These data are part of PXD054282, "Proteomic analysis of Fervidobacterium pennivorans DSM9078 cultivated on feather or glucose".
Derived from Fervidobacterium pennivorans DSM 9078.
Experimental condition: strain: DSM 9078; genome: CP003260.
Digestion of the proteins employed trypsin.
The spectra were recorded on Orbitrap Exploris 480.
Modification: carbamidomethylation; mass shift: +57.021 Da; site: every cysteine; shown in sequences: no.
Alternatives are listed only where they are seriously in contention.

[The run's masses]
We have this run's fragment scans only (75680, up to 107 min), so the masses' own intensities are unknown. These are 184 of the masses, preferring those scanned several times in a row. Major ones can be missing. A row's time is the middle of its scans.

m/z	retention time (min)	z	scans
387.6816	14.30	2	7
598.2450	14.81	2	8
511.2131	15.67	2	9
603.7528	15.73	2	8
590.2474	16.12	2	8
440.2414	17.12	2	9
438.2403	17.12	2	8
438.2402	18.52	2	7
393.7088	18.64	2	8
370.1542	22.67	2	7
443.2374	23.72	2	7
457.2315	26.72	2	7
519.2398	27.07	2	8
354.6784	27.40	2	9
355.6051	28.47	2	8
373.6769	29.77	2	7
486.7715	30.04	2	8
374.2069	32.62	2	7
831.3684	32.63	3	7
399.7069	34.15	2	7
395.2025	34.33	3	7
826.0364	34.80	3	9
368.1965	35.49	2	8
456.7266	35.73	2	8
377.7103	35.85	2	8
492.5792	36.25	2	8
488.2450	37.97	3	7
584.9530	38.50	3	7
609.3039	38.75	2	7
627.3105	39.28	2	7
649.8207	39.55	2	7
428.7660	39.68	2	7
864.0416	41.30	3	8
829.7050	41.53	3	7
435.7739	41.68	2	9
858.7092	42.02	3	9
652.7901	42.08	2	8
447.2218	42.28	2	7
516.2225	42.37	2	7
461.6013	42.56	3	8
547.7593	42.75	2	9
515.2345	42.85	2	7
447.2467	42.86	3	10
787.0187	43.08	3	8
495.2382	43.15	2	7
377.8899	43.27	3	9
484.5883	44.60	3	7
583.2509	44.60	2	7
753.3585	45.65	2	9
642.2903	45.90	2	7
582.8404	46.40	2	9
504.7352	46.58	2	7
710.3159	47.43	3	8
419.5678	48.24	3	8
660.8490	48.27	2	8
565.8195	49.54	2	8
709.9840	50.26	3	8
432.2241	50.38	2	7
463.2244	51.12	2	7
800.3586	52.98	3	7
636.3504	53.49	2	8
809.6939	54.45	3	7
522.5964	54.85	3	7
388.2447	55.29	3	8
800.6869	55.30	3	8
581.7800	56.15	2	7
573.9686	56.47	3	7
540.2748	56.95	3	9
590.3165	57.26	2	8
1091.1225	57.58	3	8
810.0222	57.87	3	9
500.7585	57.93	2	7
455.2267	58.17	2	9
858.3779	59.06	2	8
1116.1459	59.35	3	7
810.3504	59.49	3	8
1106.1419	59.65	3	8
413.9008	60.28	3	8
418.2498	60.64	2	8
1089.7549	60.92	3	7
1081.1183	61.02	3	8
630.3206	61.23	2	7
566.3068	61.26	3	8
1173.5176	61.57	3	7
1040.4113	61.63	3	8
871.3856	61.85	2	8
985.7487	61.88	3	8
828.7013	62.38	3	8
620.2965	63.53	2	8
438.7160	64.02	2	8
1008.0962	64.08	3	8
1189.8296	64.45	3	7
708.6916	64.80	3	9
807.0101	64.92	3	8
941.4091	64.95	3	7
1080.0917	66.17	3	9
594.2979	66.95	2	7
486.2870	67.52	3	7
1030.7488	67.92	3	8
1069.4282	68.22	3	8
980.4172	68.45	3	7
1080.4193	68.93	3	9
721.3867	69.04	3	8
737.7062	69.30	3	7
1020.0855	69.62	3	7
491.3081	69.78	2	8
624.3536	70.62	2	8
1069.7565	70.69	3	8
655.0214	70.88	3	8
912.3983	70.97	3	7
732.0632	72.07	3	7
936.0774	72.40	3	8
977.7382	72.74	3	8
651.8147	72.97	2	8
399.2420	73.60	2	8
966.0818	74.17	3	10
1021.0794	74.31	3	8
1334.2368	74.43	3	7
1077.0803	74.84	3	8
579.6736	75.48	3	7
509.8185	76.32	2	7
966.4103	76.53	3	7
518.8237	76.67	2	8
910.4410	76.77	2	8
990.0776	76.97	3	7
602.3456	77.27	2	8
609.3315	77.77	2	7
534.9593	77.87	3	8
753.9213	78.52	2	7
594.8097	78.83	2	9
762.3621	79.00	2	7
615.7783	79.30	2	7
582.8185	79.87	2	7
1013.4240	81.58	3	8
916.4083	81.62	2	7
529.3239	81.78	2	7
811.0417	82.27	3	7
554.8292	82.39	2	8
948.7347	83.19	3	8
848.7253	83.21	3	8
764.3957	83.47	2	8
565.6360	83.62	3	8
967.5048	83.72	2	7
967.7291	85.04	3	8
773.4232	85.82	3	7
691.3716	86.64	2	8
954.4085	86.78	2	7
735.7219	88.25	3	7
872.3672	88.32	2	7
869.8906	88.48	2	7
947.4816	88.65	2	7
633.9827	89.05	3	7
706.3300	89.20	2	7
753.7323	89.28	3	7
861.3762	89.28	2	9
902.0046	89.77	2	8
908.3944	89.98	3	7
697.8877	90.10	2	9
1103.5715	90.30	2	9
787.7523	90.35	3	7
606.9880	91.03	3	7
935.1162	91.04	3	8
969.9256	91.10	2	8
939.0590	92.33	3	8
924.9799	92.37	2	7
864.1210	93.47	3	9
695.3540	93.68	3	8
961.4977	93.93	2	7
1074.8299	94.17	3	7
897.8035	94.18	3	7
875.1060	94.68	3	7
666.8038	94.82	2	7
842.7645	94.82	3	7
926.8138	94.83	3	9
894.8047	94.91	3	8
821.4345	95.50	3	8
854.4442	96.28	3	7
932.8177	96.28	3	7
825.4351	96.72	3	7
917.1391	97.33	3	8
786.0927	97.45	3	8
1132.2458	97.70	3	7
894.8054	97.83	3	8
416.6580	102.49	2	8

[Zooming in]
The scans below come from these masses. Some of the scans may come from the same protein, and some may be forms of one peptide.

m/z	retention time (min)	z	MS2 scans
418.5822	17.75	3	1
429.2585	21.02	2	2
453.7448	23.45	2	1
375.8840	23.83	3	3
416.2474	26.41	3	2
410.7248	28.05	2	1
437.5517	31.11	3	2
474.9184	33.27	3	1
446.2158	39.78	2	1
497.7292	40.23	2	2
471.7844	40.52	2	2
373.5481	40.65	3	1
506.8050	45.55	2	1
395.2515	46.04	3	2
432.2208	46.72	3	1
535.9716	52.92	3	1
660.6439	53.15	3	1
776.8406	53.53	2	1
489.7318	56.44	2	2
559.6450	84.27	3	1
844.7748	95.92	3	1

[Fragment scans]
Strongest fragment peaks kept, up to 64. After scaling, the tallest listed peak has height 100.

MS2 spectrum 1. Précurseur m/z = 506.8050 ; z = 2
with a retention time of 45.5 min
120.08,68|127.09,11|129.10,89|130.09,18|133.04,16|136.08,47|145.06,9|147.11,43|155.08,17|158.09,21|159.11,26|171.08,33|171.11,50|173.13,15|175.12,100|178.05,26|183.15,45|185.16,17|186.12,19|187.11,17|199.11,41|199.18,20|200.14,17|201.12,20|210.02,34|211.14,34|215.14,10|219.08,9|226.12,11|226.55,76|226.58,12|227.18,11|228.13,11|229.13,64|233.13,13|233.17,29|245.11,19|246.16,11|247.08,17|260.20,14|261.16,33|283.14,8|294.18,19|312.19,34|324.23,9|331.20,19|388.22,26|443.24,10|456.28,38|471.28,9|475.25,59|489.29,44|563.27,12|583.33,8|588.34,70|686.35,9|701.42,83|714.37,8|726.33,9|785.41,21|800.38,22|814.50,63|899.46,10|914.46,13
Putative peptide: TPLIISGPSK, high, 99%
Source protein: Protein translocase subunit SecA (secA, H9UDU6)
Peak identities:
  129.10 y1-H2O
  130.09 y1-NH3
  147.11 y1
  171.11 a2
  199.11 b2
  294.18 b3-H2O
  312.19 b3
  324.23 int. PLI
  331.20 y3
  388.22 y4
  456.28 y9++
  475.25 y5
  588.34 y6
  701.42 y7
  814.50 y8

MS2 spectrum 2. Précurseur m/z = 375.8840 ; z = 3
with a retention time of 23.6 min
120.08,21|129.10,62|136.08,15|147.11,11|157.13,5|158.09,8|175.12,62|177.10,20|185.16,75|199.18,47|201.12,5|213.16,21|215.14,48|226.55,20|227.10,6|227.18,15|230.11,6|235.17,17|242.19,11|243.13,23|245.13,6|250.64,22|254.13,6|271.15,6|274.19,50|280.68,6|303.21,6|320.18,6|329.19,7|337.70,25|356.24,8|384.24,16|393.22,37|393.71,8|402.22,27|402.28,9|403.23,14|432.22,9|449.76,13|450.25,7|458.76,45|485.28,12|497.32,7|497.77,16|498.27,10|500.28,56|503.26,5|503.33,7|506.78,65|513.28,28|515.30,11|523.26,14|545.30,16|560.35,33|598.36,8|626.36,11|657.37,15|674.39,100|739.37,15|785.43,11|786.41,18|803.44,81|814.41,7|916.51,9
Putative peptide: INRLEPEVR, high, 99%
Source protein: Protein translocase subunit SecA (secA, H9UDU6)
Peak identities:
  158.09 y1-NH3
  175.12 y1
  250.64 y4++
  274.19 y2
  356.24 a3
  384.24 b3
  403.23 y3
  449.76 y7++
  497.32 b4
  497.77 y8-H2O++
  498.27 y8-NH3++
  500.28 y4
  506.78 y8++
  513.28 int. NRLE
  598.36 a5
  626.36 b5

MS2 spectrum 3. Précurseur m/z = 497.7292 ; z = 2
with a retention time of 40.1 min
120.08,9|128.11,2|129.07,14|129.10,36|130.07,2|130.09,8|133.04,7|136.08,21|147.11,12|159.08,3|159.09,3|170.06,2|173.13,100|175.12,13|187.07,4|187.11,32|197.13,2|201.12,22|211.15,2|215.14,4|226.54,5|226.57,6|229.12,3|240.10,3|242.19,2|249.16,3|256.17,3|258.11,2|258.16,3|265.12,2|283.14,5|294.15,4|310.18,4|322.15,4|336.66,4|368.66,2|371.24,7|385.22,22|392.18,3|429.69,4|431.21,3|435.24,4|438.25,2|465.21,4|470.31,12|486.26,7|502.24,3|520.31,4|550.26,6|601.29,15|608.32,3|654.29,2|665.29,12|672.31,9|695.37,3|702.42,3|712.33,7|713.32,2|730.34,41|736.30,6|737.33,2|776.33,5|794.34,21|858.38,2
Putative peptide: SLEDDLM(ox)R, high, 99%
Source protein: Protein translocase subunit SecA (secA, H9UDU6)
Peak identities:
  173.13 a2
  175.12 y1
  201.12 b2
  258.16 y2-CH4SO
  322.15 y2
  371.24 y3-CH4SO
  435.24 y3
  486.26 y4-CH4SO
  550.26 y4
  601.29 y5-CH4SO
  665.29 y5
  730.34 y6-CH4SO
  776.33 y6-H2O
  794.34 y6

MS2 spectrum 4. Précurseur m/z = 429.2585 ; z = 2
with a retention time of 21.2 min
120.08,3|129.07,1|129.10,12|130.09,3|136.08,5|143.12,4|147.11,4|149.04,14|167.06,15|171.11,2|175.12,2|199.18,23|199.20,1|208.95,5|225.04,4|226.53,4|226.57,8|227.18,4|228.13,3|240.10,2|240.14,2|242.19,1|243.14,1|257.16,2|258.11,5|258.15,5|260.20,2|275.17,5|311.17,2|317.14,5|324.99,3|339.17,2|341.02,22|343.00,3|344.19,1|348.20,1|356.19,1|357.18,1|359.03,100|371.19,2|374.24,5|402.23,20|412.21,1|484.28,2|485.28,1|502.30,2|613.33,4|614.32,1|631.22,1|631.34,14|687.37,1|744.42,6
Putative peptide: LIEQVQK, high, 99%
Source protein: Protein translocase subunit SecA (secA, H9UDU6)
Peak identities:
  129.10 y1-H2O
  130.09 y1-NH3
  147.11 y1
  199.18 a2
  227.18 b2
  257.16 y2-H2O
  258.15 y2-NH3
  275.17 y2
  339.17 int. EQV-H2O
  356.19 int. QVQ
  357.18 int. EQV
  371.19 int. IEQ
  374.24 y3
  502.30 y4
  613.33 y5-H2O
  614.32 y5-NH3
  631.34 y5
  744.42 y6

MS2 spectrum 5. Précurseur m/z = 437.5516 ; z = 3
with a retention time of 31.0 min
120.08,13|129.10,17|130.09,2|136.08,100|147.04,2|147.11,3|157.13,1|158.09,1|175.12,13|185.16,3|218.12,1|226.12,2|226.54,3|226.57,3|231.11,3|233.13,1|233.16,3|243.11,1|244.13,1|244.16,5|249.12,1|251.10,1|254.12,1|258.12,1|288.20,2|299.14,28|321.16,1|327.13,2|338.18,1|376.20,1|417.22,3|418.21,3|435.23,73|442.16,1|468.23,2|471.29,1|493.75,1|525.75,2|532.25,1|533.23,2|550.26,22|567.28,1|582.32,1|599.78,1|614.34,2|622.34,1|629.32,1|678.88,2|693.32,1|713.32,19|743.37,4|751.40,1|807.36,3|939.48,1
Putative peptide: LFDKNEM(ox)ELR, low, 45%; or LFDKNEM(ox)EIR, low, 45%
I/L variants: identical fragment masses.
Source protein: Protein translocase subunit SecA (secA, H9UDU6)
Peak identities, assuming the first:
  120.08 immonium F
  158.09 y1-NH3
  175.12 y1
  233.16 a2
  244.13 b4-NH3++
  288.20 y2
  468.23 y7++
  493.75 y8-CH4SO++
  525.75 y8++
  629.32 y5-CH4SO
  693.32 y5
  743.37 y6-CH4SO
  807.36 y6

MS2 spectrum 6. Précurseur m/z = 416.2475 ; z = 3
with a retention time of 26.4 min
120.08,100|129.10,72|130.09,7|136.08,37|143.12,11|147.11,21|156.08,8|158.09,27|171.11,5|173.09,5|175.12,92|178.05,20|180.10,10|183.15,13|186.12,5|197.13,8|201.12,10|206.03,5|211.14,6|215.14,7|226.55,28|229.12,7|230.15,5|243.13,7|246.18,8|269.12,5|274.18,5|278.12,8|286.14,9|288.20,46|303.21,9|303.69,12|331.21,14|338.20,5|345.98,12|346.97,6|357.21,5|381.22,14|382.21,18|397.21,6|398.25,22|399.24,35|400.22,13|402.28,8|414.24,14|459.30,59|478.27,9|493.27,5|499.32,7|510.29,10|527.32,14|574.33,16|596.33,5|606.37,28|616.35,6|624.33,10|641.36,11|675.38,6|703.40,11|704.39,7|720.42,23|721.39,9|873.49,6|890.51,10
Putative peptide: KVEGINFGVRK, high, 99%
Source protein: Protein translocase subunit SecA (secA, H9UDU6)
Peak identities:
  120.08 immonium F
  129.10 y1-H2O
  130.09 y1-NH3
  147.11 y1
  211.14 b2-NH3
  230.15 y4++
  286.14 int. VEG
  303.21 y2
  303.69 y5++
  357.21 b3
  397.21 b4-NH3
  402.28 y3
  414.24 b4
  459.30 y4
  510.29 y9++
  527.32 b5
  606.37 y5
  624.33 b6-NH3
  641.36 b6
  703.40 y6-NH3
  720.42 y6
  873.49 y8-NH3
  890.51 y8

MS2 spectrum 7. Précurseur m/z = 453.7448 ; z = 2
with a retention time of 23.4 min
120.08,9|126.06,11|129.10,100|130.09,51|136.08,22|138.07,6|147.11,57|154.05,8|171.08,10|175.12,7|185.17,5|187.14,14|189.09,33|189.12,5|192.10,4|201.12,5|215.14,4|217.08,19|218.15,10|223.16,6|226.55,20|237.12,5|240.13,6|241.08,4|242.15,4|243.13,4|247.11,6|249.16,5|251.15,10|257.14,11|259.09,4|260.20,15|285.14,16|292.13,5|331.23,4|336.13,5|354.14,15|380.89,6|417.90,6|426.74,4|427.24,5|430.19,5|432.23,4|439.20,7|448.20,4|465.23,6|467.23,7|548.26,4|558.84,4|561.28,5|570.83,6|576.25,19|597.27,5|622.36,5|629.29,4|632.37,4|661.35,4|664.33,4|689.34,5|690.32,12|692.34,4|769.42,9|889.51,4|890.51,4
Putative peptide: HFYQIAK, high, 99%
Source protein: Protein translocase subunit SecA (secA, H9UDU6)
Peak identities:
  120.08 immonium F
  129.10 y1-H2O
  130.09 y1-NH3
  136.08 immonium Y
  147.11 y1
  201.12 y2-NH3
  218.15 y2
  257.14 a2
  285.14 b2
  331.23 y3
  430.19 b3-H2O
  439.20 int. FYQ
  448.20 b3
  548.26 a4
  576.25 b4
  622.36 y5
  661.35 a5
  689.34 b5
  769.42 y6

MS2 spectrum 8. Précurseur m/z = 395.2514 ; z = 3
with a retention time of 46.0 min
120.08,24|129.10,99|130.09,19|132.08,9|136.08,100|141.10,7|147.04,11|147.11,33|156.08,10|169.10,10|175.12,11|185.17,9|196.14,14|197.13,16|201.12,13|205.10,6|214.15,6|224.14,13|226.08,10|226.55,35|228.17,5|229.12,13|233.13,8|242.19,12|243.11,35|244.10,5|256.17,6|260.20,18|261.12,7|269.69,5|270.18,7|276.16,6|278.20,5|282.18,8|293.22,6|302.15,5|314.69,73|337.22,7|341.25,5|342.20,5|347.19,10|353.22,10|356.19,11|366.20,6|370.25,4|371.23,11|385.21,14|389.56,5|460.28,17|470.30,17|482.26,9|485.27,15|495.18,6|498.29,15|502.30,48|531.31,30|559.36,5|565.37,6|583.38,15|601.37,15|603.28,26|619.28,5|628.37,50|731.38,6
Putative peptide: LKVELVNQIK, high, 99%
Source protein: Protein translocase subunit SecA (secA, H9UDU6)
Peak identities:
  129.10 y1-H2O
  130.09 y1-NH3
  147.11 y1
  242.19 b2
  260.20 y2
  341.25 b3
  342.20 int. VEL
  356.19 int. NQI
  370.25 y3-H2O
  371.23 y3-NH3
  470.30 b4
  485.27 y4-NH3
  502.30 y4
  565.37 b5-H2O
  583.38 b5
  601.37 y5

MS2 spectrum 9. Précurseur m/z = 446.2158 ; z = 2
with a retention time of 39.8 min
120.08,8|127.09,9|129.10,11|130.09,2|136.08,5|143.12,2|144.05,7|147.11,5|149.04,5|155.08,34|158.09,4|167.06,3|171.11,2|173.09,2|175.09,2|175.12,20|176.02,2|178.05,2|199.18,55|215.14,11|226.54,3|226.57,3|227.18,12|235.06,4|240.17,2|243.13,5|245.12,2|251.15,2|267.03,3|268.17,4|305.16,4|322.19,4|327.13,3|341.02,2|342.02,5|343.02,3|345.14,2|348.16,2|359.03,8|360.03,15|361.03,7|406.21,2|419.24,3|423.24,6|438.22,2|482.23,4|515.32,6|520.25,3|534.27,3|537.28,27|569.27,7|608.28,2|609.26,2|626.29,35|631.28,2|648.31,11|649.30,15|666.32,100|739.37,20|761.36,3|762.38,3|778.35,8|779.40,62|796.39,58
Putative peptide: LEDDLMR, medium, 80%
Source protein: Protein translocase subunit SecA (secA, H9UDU6), if the peptide is right
Peak identities:
  158.09 y1-NH3
  175.12 y1
  215.14 a2
  243.13 b2
  419.24 y3
  534.27 y4
  649.30 y5

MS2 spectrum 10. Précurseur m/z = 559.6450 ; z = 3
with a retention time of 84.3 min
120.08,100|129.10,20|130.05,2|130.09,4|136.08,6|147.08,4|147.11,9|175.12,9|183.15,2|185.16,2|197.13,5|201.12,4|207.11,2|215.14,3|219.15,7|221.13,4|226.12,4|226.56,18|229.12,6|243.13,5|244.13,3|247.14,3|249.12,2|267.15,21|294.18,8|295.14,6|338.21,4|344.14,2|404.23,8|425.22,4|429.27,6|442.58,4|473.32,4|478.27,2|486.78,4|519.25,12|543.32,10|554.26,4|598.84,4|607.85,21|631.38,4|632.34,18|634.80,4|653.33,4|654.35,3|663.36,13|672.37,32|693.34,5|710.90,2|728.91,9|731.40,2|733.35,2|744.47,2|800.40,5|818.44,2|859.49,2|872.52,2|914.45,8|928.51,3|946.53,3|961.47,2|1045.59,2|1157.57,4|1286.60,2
Putative peptide: KFLLELDSVLDTQR, high, 99%
Source protein: Protein translocase subunit SecA (secA, H9UDU6)
Peak identities:
  120.08 immonium F
  175.12 y1
  404.23 y3
  519.25 y4
  631.38 b5
  632.34 y5
  731.40 y6
  744.47 b6
  818.44 y7
  859.49 b7
  928.51 b8-H2O
  946.53 b8
  1045.59 b9
  1157.57 y10-H2O
Probable second peptide in the scan: FFVEDKNFVEMFK/3 at m/z 560.61, with y1 147.11, y2 294.18, b2 295.14, y3 425.22, y4 554.26, y5 653.33, y6 800.40, y7 914.45

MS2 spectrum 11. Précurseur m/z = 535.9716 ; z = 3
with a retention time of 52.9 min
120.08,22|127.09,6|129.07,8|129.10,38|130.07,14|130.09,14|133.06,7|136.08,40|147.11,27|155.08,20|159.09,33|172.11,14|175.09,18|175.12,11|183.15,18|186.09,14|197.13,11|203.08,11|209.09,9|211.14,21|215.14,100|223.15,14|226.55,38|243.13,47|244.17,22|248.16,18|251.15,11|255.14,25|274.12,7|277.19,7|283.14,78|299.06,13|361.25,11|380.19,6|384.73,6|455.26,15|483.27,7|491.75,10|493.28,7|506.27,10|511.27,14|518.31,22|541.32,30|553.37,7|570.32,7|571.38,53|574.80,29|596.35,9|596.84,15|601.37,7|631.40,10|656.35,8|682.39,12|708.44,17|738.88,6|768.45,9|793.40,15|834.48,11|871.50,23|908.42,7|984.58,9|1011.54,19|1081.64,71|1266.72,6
Putative peptide: IEPGQPIYHPLLTK, high, 99%
Source protein: Protein translocase subunit SecA (secA, H9UDU6)
Peak identities:
  127.09 int. PG-CO
  129.10 y1-H2O
  130.09 y1-NH3
  136.08 immonium Y
  147.11 y1
  155.08 int. PG
  183.15 int. PI-CO
  186.09 int. GQ
  211.14 int. PI
  215.14 a2
  243.13 b2
  248.16 y2
  277.19 y5-H2O++
  283.14 int. PGQ
  361.25 y3
  380.19 int. PGQP
  455.26 y12+++
  493.28 int. PGQPI
  511.27 int. PIYH
  541.32 y9++
  553.37 y5-H2O
  571.38 y5
  596.35 y10-H2O++
  596.84 y10-NH3++
  682.39 y12++
  708.44 y6
  871.50 y7
  984.58 y8
  1081.64 y9
  1266.72 y11
Probable second peptide in the scan: MAAWHGADHIMVIR/3 at m/z 536.60, with y1 175.12, b2 203.08, b3 274.12, y4 518.31, y5 631.40, y6 768.45, y9 1011.54

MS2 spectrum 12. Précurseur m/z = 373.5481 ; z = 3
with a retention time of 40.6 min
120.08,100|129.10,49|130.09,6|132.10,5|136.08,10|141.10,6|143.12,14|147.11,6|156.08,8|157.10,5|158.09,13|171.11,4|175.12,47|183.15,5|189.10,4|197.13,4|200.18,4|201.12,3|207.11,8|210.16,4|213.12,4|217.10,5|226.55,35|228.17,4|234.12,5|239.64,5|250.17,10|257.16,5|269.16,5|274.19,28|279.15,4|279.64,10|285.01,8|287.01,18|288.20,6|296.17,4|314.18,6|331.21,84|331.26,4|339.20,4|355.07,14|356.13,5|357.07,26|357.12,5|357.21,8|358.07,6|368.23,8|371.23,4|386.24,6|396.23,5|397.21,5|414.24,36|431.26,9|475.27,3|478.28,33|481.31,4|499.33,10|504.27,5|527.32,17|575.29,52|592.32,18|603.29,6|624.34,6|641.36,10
Against scan 6, the neutral mass is about 128.10 Da lighter. Shared peaks include that scan's b3, b4, b5 and b6. Shifted by that mass, divided by the ion's charge: that scan's y3 to 274.19 (y2 here), y4 to 331.21 (y3 here), y5 to 478.28 (y4 here), y5++ to 239.64 (y4++ here), y6 to 592.32 (y5 here).
Putative peptide: KVEGINFGVR, high, 99%
Source protein: Protein translocase subunit SecA (secA, H9UDU6)
Peak identities:
  120.08 immonium F
  129.10 int. GV-CO
  143.12 int. GI-CO
  157.10 int. GV
  158.09 y1-NH3
  171.11 int. GI
  175.12 y1
  200.18 a2
  210.16 b2-H2O
  228.17 b2
  239.64 y4++
  257.16 y2-NH3
  274.19 y2
  314.18 y3-NH3
  331.21 y3
  339.20 b3-H2O
  357.21 b3
  386.24 a4
  396.23 b4-H2O
  397.21 b4-NH3
  414.24 b4
  478.28 y4
  499.33 a5
  527.32 b5
  575.29 y5-NH3
  592.32 y5
  624.34 b6-NH3
  641.36 b6

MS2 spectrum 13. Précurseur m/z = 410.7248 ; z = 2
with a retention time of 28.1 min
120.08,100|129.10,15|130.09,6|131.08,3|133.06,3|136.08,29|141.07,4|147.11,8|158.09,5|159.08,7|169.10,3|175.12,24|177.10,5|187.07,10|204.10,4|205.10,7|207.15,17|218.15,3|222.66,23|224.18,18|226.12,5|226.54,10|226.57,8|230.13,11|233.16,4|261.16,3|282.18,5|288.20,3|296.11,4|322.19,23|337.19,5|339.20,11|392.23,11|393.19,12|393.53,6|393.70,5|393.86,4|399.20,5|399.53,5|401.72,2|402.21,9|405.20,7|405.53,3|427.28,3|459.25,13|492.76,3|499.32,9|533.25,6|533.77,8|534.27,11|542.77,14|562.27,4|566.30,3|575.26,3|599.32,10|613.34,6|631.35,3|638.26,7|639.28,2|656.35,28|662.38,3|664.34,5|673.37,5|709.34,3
Putative peptide: FGGDRLR, fairly high, 90%
Source protein: Protein translocase subunit SecA (secA, H9UDU6)
Peak identities:
  120.08 immonium F
  158.09 y1-NH3
  175.12 y1
  177.10 a2
  205.10 b2
  288.20 y2
  337.19 y6++
  401.72 prec-H2O++
  402.21 prec-NH3++
  427.28 y3-NH3
  533.25 b5
  599.32 y5-NH3
  656.35 y6-NH3
  673.37 y6

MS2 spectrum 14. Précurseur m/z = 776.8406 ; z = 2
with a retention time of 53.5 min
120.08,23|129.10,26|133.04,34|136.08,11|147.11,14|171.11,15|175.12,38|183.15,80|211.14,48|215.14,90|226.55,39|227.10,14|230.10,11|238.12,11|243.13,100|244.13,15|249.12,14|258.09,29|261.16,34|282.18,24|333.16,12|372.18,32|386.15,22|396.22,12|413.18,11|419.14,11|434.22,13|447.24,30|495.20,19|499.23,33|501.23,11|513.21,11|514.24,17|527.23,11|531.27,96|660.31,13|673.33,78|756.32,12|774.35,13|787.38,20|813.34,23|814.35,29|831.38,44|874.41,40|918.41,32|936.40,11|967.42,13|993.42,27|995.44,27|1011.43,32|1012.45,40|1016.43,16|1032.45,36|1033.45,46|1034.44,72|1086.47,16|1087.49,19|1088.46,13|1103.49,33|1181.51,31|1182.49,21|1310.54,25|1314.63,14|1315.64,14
Putative peptide: LEEFCSNPEWNK, high, 99%
Source protein: Protein translocase subunit SecA (secA, H9UDU6)
Peak identities:
  120.08 immonium F
  129.10 y1-H2O
  133.04 immonium C(cam)
  147.11 y1
  215.14 a2
  243.13 b2
  244.13 y2-NH3
  261.16 y2
  372.18 b3
  413.18 int. PEW
  447.24 y3
  501.23 b4-H2O
  527.23 int. NPEW
  673.33 y5
  787.38 y6
  874.41 y7
  1016.43 y8-H2O
  1034.44 y8
  1181.51 y9
  1310.54 y10

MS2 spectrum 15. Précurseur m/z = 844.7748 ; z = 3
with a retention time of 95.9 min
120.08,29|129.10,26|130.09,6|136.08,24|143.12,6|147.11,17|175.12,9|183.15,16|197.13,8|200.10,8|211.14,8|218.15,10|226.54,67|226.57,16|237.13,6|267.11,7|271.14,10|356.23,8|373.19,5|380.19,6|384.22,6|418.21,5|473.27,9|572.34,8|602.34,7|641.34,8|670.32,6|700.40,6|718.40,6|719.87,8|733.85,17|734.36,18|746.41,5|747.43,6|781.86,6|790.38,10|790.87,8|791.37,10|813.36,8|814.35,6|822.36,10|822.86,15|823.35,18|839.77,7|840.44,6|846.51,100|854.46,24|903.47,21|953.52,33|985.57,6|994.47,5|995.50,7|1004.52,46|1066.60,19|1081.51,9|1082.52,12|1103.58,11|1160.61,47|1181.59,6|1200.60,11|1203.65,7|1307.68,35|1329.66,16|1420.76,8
Putative peptide: KGTLQSLDELDEHLVNVFAFTR, fairly high, 90%
Source protein: Protein translocase subunit SecA (secA, H9UDU6)
Peak identities:
  120.08 immonium F
  175.12 y1
  602.34 y10++
  641.34 y5
  733.85 b13++
  854.46 y7
  953.52 y8
  1066.60 y9
  1200.60 b11
  1203.65 y10
  1329.66 b12

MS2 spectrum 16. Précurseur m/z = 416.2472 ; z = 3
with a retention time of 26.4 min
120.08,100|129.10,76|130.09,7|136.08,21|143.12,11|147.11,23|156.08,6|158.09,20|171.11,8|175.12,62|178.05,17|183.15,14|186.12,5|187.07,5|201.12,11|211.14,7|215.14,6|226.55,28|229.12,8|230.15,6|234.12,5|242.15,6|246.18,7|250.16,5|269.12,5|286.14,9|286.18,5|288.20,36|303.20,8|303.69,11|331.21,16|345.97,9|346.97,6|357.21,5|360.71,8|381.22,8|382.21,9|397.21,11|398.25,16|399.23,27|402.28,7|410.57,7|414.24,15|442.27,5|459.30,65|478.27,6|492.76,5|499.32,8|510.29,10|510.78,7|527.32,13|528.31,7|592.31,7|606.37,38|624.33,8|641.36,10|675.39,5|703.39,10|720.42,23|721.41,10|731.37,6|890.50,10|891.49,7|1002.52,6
Same precursor as scan 6 and at about the same time. The peaks in common include scan 6's y3, y4, y4++, y5, y5++, y6, y8 and y9++.
Putative peptide: KVEGINFGVRK, high, 99%
Source protein: Protein translocase subunit SecA (secA, H9UDU6)
Peak identities:
  120.08 immonium F
  129.10 y1-H2O
  130.09 y1-NH3
  143.12 int. GI-CO
  147.11 y1
  171.11 int. GI
  187.07 int. EG
  201.12 int. VE-CO
  211.14 b2-NH3
  229.12 int. VE
  230.15 y4++
  286.14 int. VEG
  286.18 y2-NH3
  303.69 y5++
  357.21 b3
  360.71 y6++
  397.21 b4-NH3
  402.28 y3
  410.57 prec-NH3+++
  414.24 b4
  442.27 y4-NH3
  459.30 y4
  510.29 y9++
  527.32 b5
  606.37 y5
  624.33 b6-NH3
  641.36 b6
  703.39 y6-NH3
  720.42 y6
  890.50 y8
  1002.52 y9-NH3

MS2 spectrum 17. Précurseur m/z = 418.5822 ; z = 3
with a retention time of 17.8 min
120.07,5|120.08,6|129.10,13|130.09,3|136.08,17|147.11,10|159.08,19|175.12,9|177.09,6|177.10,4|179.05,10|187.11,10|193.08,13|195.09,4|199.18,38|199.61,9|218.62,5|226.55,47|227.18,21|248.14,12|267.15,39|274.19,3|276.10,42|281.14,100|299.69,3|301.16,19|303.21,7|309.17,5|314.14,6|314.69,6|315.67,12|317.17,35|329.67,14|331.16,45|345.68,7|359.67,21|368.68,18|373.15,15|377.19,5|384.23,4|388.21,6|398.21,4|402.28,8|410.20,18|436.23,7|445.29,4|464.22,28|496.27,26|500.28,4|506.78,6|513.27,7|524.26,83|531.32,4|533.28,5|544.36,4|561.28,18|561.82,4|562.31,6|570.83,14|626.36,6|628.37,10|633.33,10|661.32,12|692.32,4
Compared with scan 2, the neutral mass is about 128.09 Da heavier. The peaks in common include scan 2's b3 and b5. Shifted by that mass, divided by the ion's charge: that scan's y2 to 402.28 (y3 here), y3 to 531.32 (y4 here), y4 to 628.37 (y5 here), y4++ to 314.69 (y5++ here), y8++ to 570.83 (y9++ here).
Putative peptide: INRLEPEVRK, fairly high, 90%
Source protein: Protein translocase subunit SecA (secA, H9UDU6)
Peak identities:
  129.10 y1-H2O
  130.09 y1-NH3
  147.11 y1
  314.69 y5++
  384.23 b3
  402.28 y3
  531.32 y4
  561.82 y9-H2O++
  562.31 y9-NH3++
  570.83 y9++
  626.36 b5
  628.37 y5

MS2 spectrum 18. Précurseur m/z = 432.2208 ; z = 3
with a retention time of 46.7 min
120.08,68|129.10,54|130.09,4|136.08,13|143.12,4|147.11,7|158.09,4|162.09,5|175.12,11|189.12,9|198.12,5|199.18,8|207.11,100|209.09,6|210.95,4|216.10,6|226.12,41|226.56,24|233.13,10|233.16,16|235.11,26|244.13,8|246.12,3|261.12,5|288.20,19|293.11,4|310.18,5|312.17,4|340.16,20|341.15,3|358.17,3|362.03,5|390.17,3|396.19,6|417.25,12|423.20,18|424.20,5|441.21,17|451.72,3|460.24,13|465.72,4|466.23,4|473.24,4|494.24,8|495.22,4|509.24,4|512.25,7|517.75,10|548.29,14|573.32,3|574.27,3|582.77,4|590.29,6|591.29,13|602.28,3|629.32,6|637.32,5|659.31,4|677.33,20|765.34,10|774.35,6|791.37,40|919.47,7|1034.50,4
Putative peptide: LFDKNEMELR, low, 50%; or LFDKNEMEIR, low, 50%
I/L variants: identical fragment masses.
Source protein: Protein translocase subunit SecA (secA, H9UDU6)
Peak identities, assuming the first:
  120.08 immonium F
  158.09 y1-NH3
  175.12 y1
  233.16 a2
  244.13 b4-NH3++
  288.20 y2
  358.17 b3-H2O
  396.19 y6++
  417.25 y3
  451.72 y7-NH3++
  460.24 y7++
  495.22 b8-H2O++
  509.24 y8-NH3++
  517.75 y8++
  548.29 y4
  582.77 y9-NH3++
  591.29 y9++
  659.31 y5-H2O
  677.33 y5
  774.35 y6-NH3
  791.37 y6
  919.47 y7
  1034.50 y8

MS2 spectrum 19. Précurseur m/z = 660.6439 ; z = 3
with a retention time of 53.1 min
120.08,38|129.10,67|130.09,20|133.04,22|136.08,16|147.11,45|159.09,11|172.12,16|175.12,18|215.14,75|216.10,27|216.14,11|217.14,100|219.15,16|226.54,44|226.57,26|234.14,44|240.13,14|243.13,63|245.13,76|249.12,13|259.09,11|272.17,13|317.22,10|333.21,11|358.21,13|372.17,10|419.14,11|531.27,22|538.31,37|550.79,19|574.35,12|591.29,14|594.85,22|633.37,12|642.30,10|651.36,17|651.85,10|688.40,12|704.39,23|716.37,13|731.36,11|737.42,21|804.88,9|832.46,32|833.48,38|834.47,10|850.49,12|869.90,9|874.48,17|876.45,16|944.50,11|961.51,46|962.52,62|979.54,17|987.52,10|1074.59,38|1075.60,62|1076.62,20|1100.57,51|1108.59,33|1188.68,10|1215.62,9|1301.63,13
Against scan 14, this peptide measures about 427.24 Da heavier. Recurring here: that scan's b2, b3 and y1. Shifted by that mass: scan 14's y2 to 688.40 (y6 here), y3 to 874.48 (y7 here), y5 to 1100.57 (y9 here), y7 to 1301.63 (y11 here).
Putative peptide: LEEFCSNPEWNKEGLK, high, 99%
Source protein: Protein translocase subunit SecA (secA, H9UDU6)
Peak identities:
  120.08 immonium F
  129.10 y1-H2O
  130.09 y1-NH3
  133.04 immonium C(cam)
  147.11 y1
  159.09 immonium W
  215.14 a2
  243.13 b2
  317.22 y3
  372.17 b3
  550.79 y9++
  574.35 y5
  688.40 y6
  804.88 y13++
  874.48 y7
  1100.57 y9
  1301.63 y11

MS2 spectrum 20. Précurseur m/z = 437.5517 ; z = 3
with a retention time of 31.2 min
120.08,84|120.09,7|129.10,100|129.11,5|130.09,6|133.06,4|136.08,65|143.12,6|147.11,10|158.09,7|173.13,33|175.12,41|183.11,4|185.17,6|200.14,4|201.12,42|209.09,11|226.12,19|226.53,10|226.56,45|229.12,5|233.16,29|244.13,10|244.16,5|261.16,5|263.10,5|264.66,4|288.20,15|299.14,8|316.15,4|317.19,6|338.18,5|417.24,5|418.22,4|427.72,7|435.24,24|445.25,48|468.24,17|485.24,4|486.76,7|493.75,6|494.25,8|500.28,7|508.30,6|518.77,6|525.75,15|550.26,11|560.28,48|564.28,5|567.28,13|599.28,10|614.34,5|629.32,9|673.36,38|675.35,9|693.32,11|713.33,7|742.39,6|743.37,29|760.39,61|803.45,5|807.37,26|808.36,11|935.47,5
Putative peptide: LFDKNEM(ox)ELR, low, 50%; or LFDKNEM(ox)EIR, low, 50%
I/L variants: identical fragment masses.
Source protein: Protein translocase subunit SecA (secA, H9UDU6)
Peak identities, assuming the first:
  120.08 immonium F
  129.11 immonium R
  158.09 y1-NH3
  175.12 y1
  233.16 a2
  244.13 b4-NH3++
  261.16 b2
  288.20 y2
  417.24 y3
  468.24 y7++
  500.28 y4-CH4SO
  525.75 y8++
  564.28 y4
  567.28 y9-CH4SO++
  599.28 y9++
  693.32 y5
  743.37 y6-CH4SO
  807.37 y6
  935.47 y7

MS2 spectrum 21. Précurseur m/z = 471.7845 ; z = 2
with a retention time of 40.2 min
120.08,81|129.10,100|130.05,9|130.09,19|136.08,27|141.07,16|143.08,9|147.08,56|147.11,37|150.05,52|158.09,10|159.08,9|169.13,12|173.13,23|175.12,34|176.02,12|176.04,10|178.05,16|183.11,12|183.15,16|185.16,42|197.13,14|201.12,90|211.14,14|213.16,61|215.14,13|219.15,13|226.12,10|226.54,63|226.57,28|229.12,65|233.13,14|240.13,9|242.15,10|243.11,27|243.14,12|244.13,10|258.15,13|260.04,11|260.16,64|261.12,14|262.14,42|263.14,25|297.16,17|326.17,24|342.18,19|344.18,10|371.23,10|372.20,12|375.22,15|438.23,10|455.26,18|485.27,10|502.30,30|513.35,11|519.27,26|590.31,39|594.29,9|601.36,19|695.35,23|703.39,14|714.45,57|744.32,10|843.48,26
Relative to scan 8, this peptide measures about 241.18 Da lighter. Recurring here: scan 8's y1, y4 and y5. Shifted by that mass: that scan's b4 to 229.12 (b2 here).
Putative peptide: VELVNQIK, high, 99%
Source protein: Protein translocase subunit SecA (secA, H9UDU6)
Peak identities:
  129.10 y1-H2O
  130.09 y1-NH3
  147.11 y1
  201.12 a2
  229.12 b2
  243.14 y4-NH3++
  342.18 int. VNQ
  371.23 y3-NH3
  485.27 y4-NH3
  502.30 y4
  601.36 y5
  714.45 y6
  843.48 y7

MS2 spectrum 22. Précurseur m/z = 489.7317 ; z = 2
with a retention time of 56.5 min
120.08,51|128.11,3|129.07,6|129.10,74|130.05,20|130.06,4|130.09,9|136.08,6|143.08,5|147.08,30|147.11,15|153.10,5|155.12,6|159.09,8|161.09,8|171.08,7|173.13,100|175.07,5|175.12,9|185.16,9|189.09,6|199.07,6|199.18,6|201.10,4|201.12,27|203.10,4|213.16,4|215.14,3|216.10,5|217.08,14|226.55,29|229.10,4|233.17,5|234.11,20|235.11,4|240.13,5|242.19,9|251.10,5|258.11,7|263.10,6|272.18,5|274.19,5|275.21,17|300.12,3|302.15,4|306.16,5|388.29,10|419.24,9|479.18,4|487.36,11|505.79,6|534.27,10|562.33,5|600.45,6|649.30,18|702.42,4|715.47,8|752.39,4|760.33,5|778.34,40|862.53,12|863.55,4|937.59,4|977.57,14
Against scan 3, the neutral mass is about 16.00 Da lighter. Shared peaks include that scan's b2 and y1. Moved by the same mass: scan 3's y2 to 306.16, y3 to 419.24, y4 to 534.27, y5 to 649.30, y6 to 778.34.
Putative peptide: SLEDDLMR, high, 99%
Source protein: Protein translocase subunit SecA (secA, H9UDU6)
Peak identities:
  173.13 a2
  175.12 y1
  201.12 b2
  306.16 y2
  419.24 y3
  534.27 y4
  649.30 y5
  760.33 y6-H2O
  778.34 y6

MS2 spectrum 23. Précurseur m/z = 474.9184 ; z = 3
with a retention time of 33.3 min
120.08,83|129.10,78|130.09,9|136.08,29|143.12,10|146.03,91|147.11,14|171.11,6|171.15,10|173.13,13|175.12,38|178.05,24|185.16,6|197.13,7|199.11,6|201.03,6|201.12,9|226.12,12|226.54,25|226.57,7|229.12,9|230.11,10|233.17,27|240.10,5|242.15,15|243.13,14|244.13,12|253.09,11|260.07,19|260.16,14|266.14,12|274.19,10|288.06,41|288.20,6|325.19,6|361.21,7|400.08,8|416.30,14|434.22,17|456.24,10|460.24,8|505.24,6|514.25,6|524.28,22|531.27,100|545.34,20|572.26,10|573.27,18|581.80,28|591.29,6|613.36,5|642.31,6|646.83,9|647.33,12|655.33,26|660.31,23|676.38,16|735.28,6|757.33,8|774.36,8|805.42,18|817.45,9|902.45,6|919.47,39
Putative peptide: LFDKNEMELRK, low, 50%; or LFDKNEMEIRK, low, 50%
I/L variants: identical fragment masses.
Source protein: Protein translocase subunit SecA (secA, H9UDU6)
Peak identities, assuming the first:
  120.08 immonium F
  129.10 y1-H2O
  130.09 y1-NH3
  147.11 y1
  233.17 a2
  244.13 b4-NH3++
  416.30 y3
  460.24 y7++
  505.24 int. FDKN
  524.28 y8++
  545.34 y4
  581.80 y9++
  655.33 y10++
  676.38 y5
  805.42 y6
  919.47 y7

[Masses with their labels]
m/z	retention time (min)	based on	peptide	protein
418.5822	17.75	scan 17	INRLEPEVRK	secA
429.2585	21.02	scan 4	LIEQVQK	secA
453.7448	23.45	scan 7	HFYQIAK	secA
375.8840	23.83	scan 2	INRLEPEVR	secA
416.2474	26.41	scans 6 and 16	KVEGINFGVRK	secA
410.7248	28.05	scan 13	FGGDRLR	secA
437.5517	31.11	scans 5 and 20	LFDKNEM(ox)ELR (I or L uncertain)	secA
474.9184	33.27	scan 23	LFDKNEMELRK (I or L uncertain)	secA
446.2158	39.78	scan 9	LEDDLMR (uncertain)	secA, if the peptide is right
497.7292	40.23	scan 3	SLEDDLM(ox)R	secA
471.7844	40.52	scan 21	VELVNQIK	secA
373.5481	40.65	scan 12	KVEGINFGVR	secA
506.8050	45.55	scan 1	TPLIISGPSK	secA
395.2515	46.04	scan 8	LKVELVNQIK	secA
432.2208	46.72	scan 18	LFDKNEMELR (I or L uncertain)	secA
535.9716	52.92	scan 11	IEPGQPIYHPLLTK	secA
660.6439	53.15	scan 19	LEEFCSNPEWNKEGLK	secA
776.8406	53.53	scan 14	LEEFCSNPEWNK	secA
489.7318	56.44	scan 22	SLEDDLMR	secA
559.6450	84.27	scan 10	KFLLELDSVLDTQR	secA
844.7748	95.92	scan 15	KGTLQSLDELDEHLVNVFAFTR	secA

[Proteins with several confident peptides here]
- Scans 1, 2, 3, 4, 5, 6, 7, 8, 10, 11, 12, 13, 14, 15, 16, 17, 18, 19, 20, 21, 22 and 23: 18 peptides of Protein translocase subunit SecA (secA, H9UDU6). These scans cover residues 8-18, 26-35, 49-70, 269-278, 286-292, 590-597, 599-605, 613-657, 688-703 and 728-737 of its 869 residues. Scan 9 may belong here too.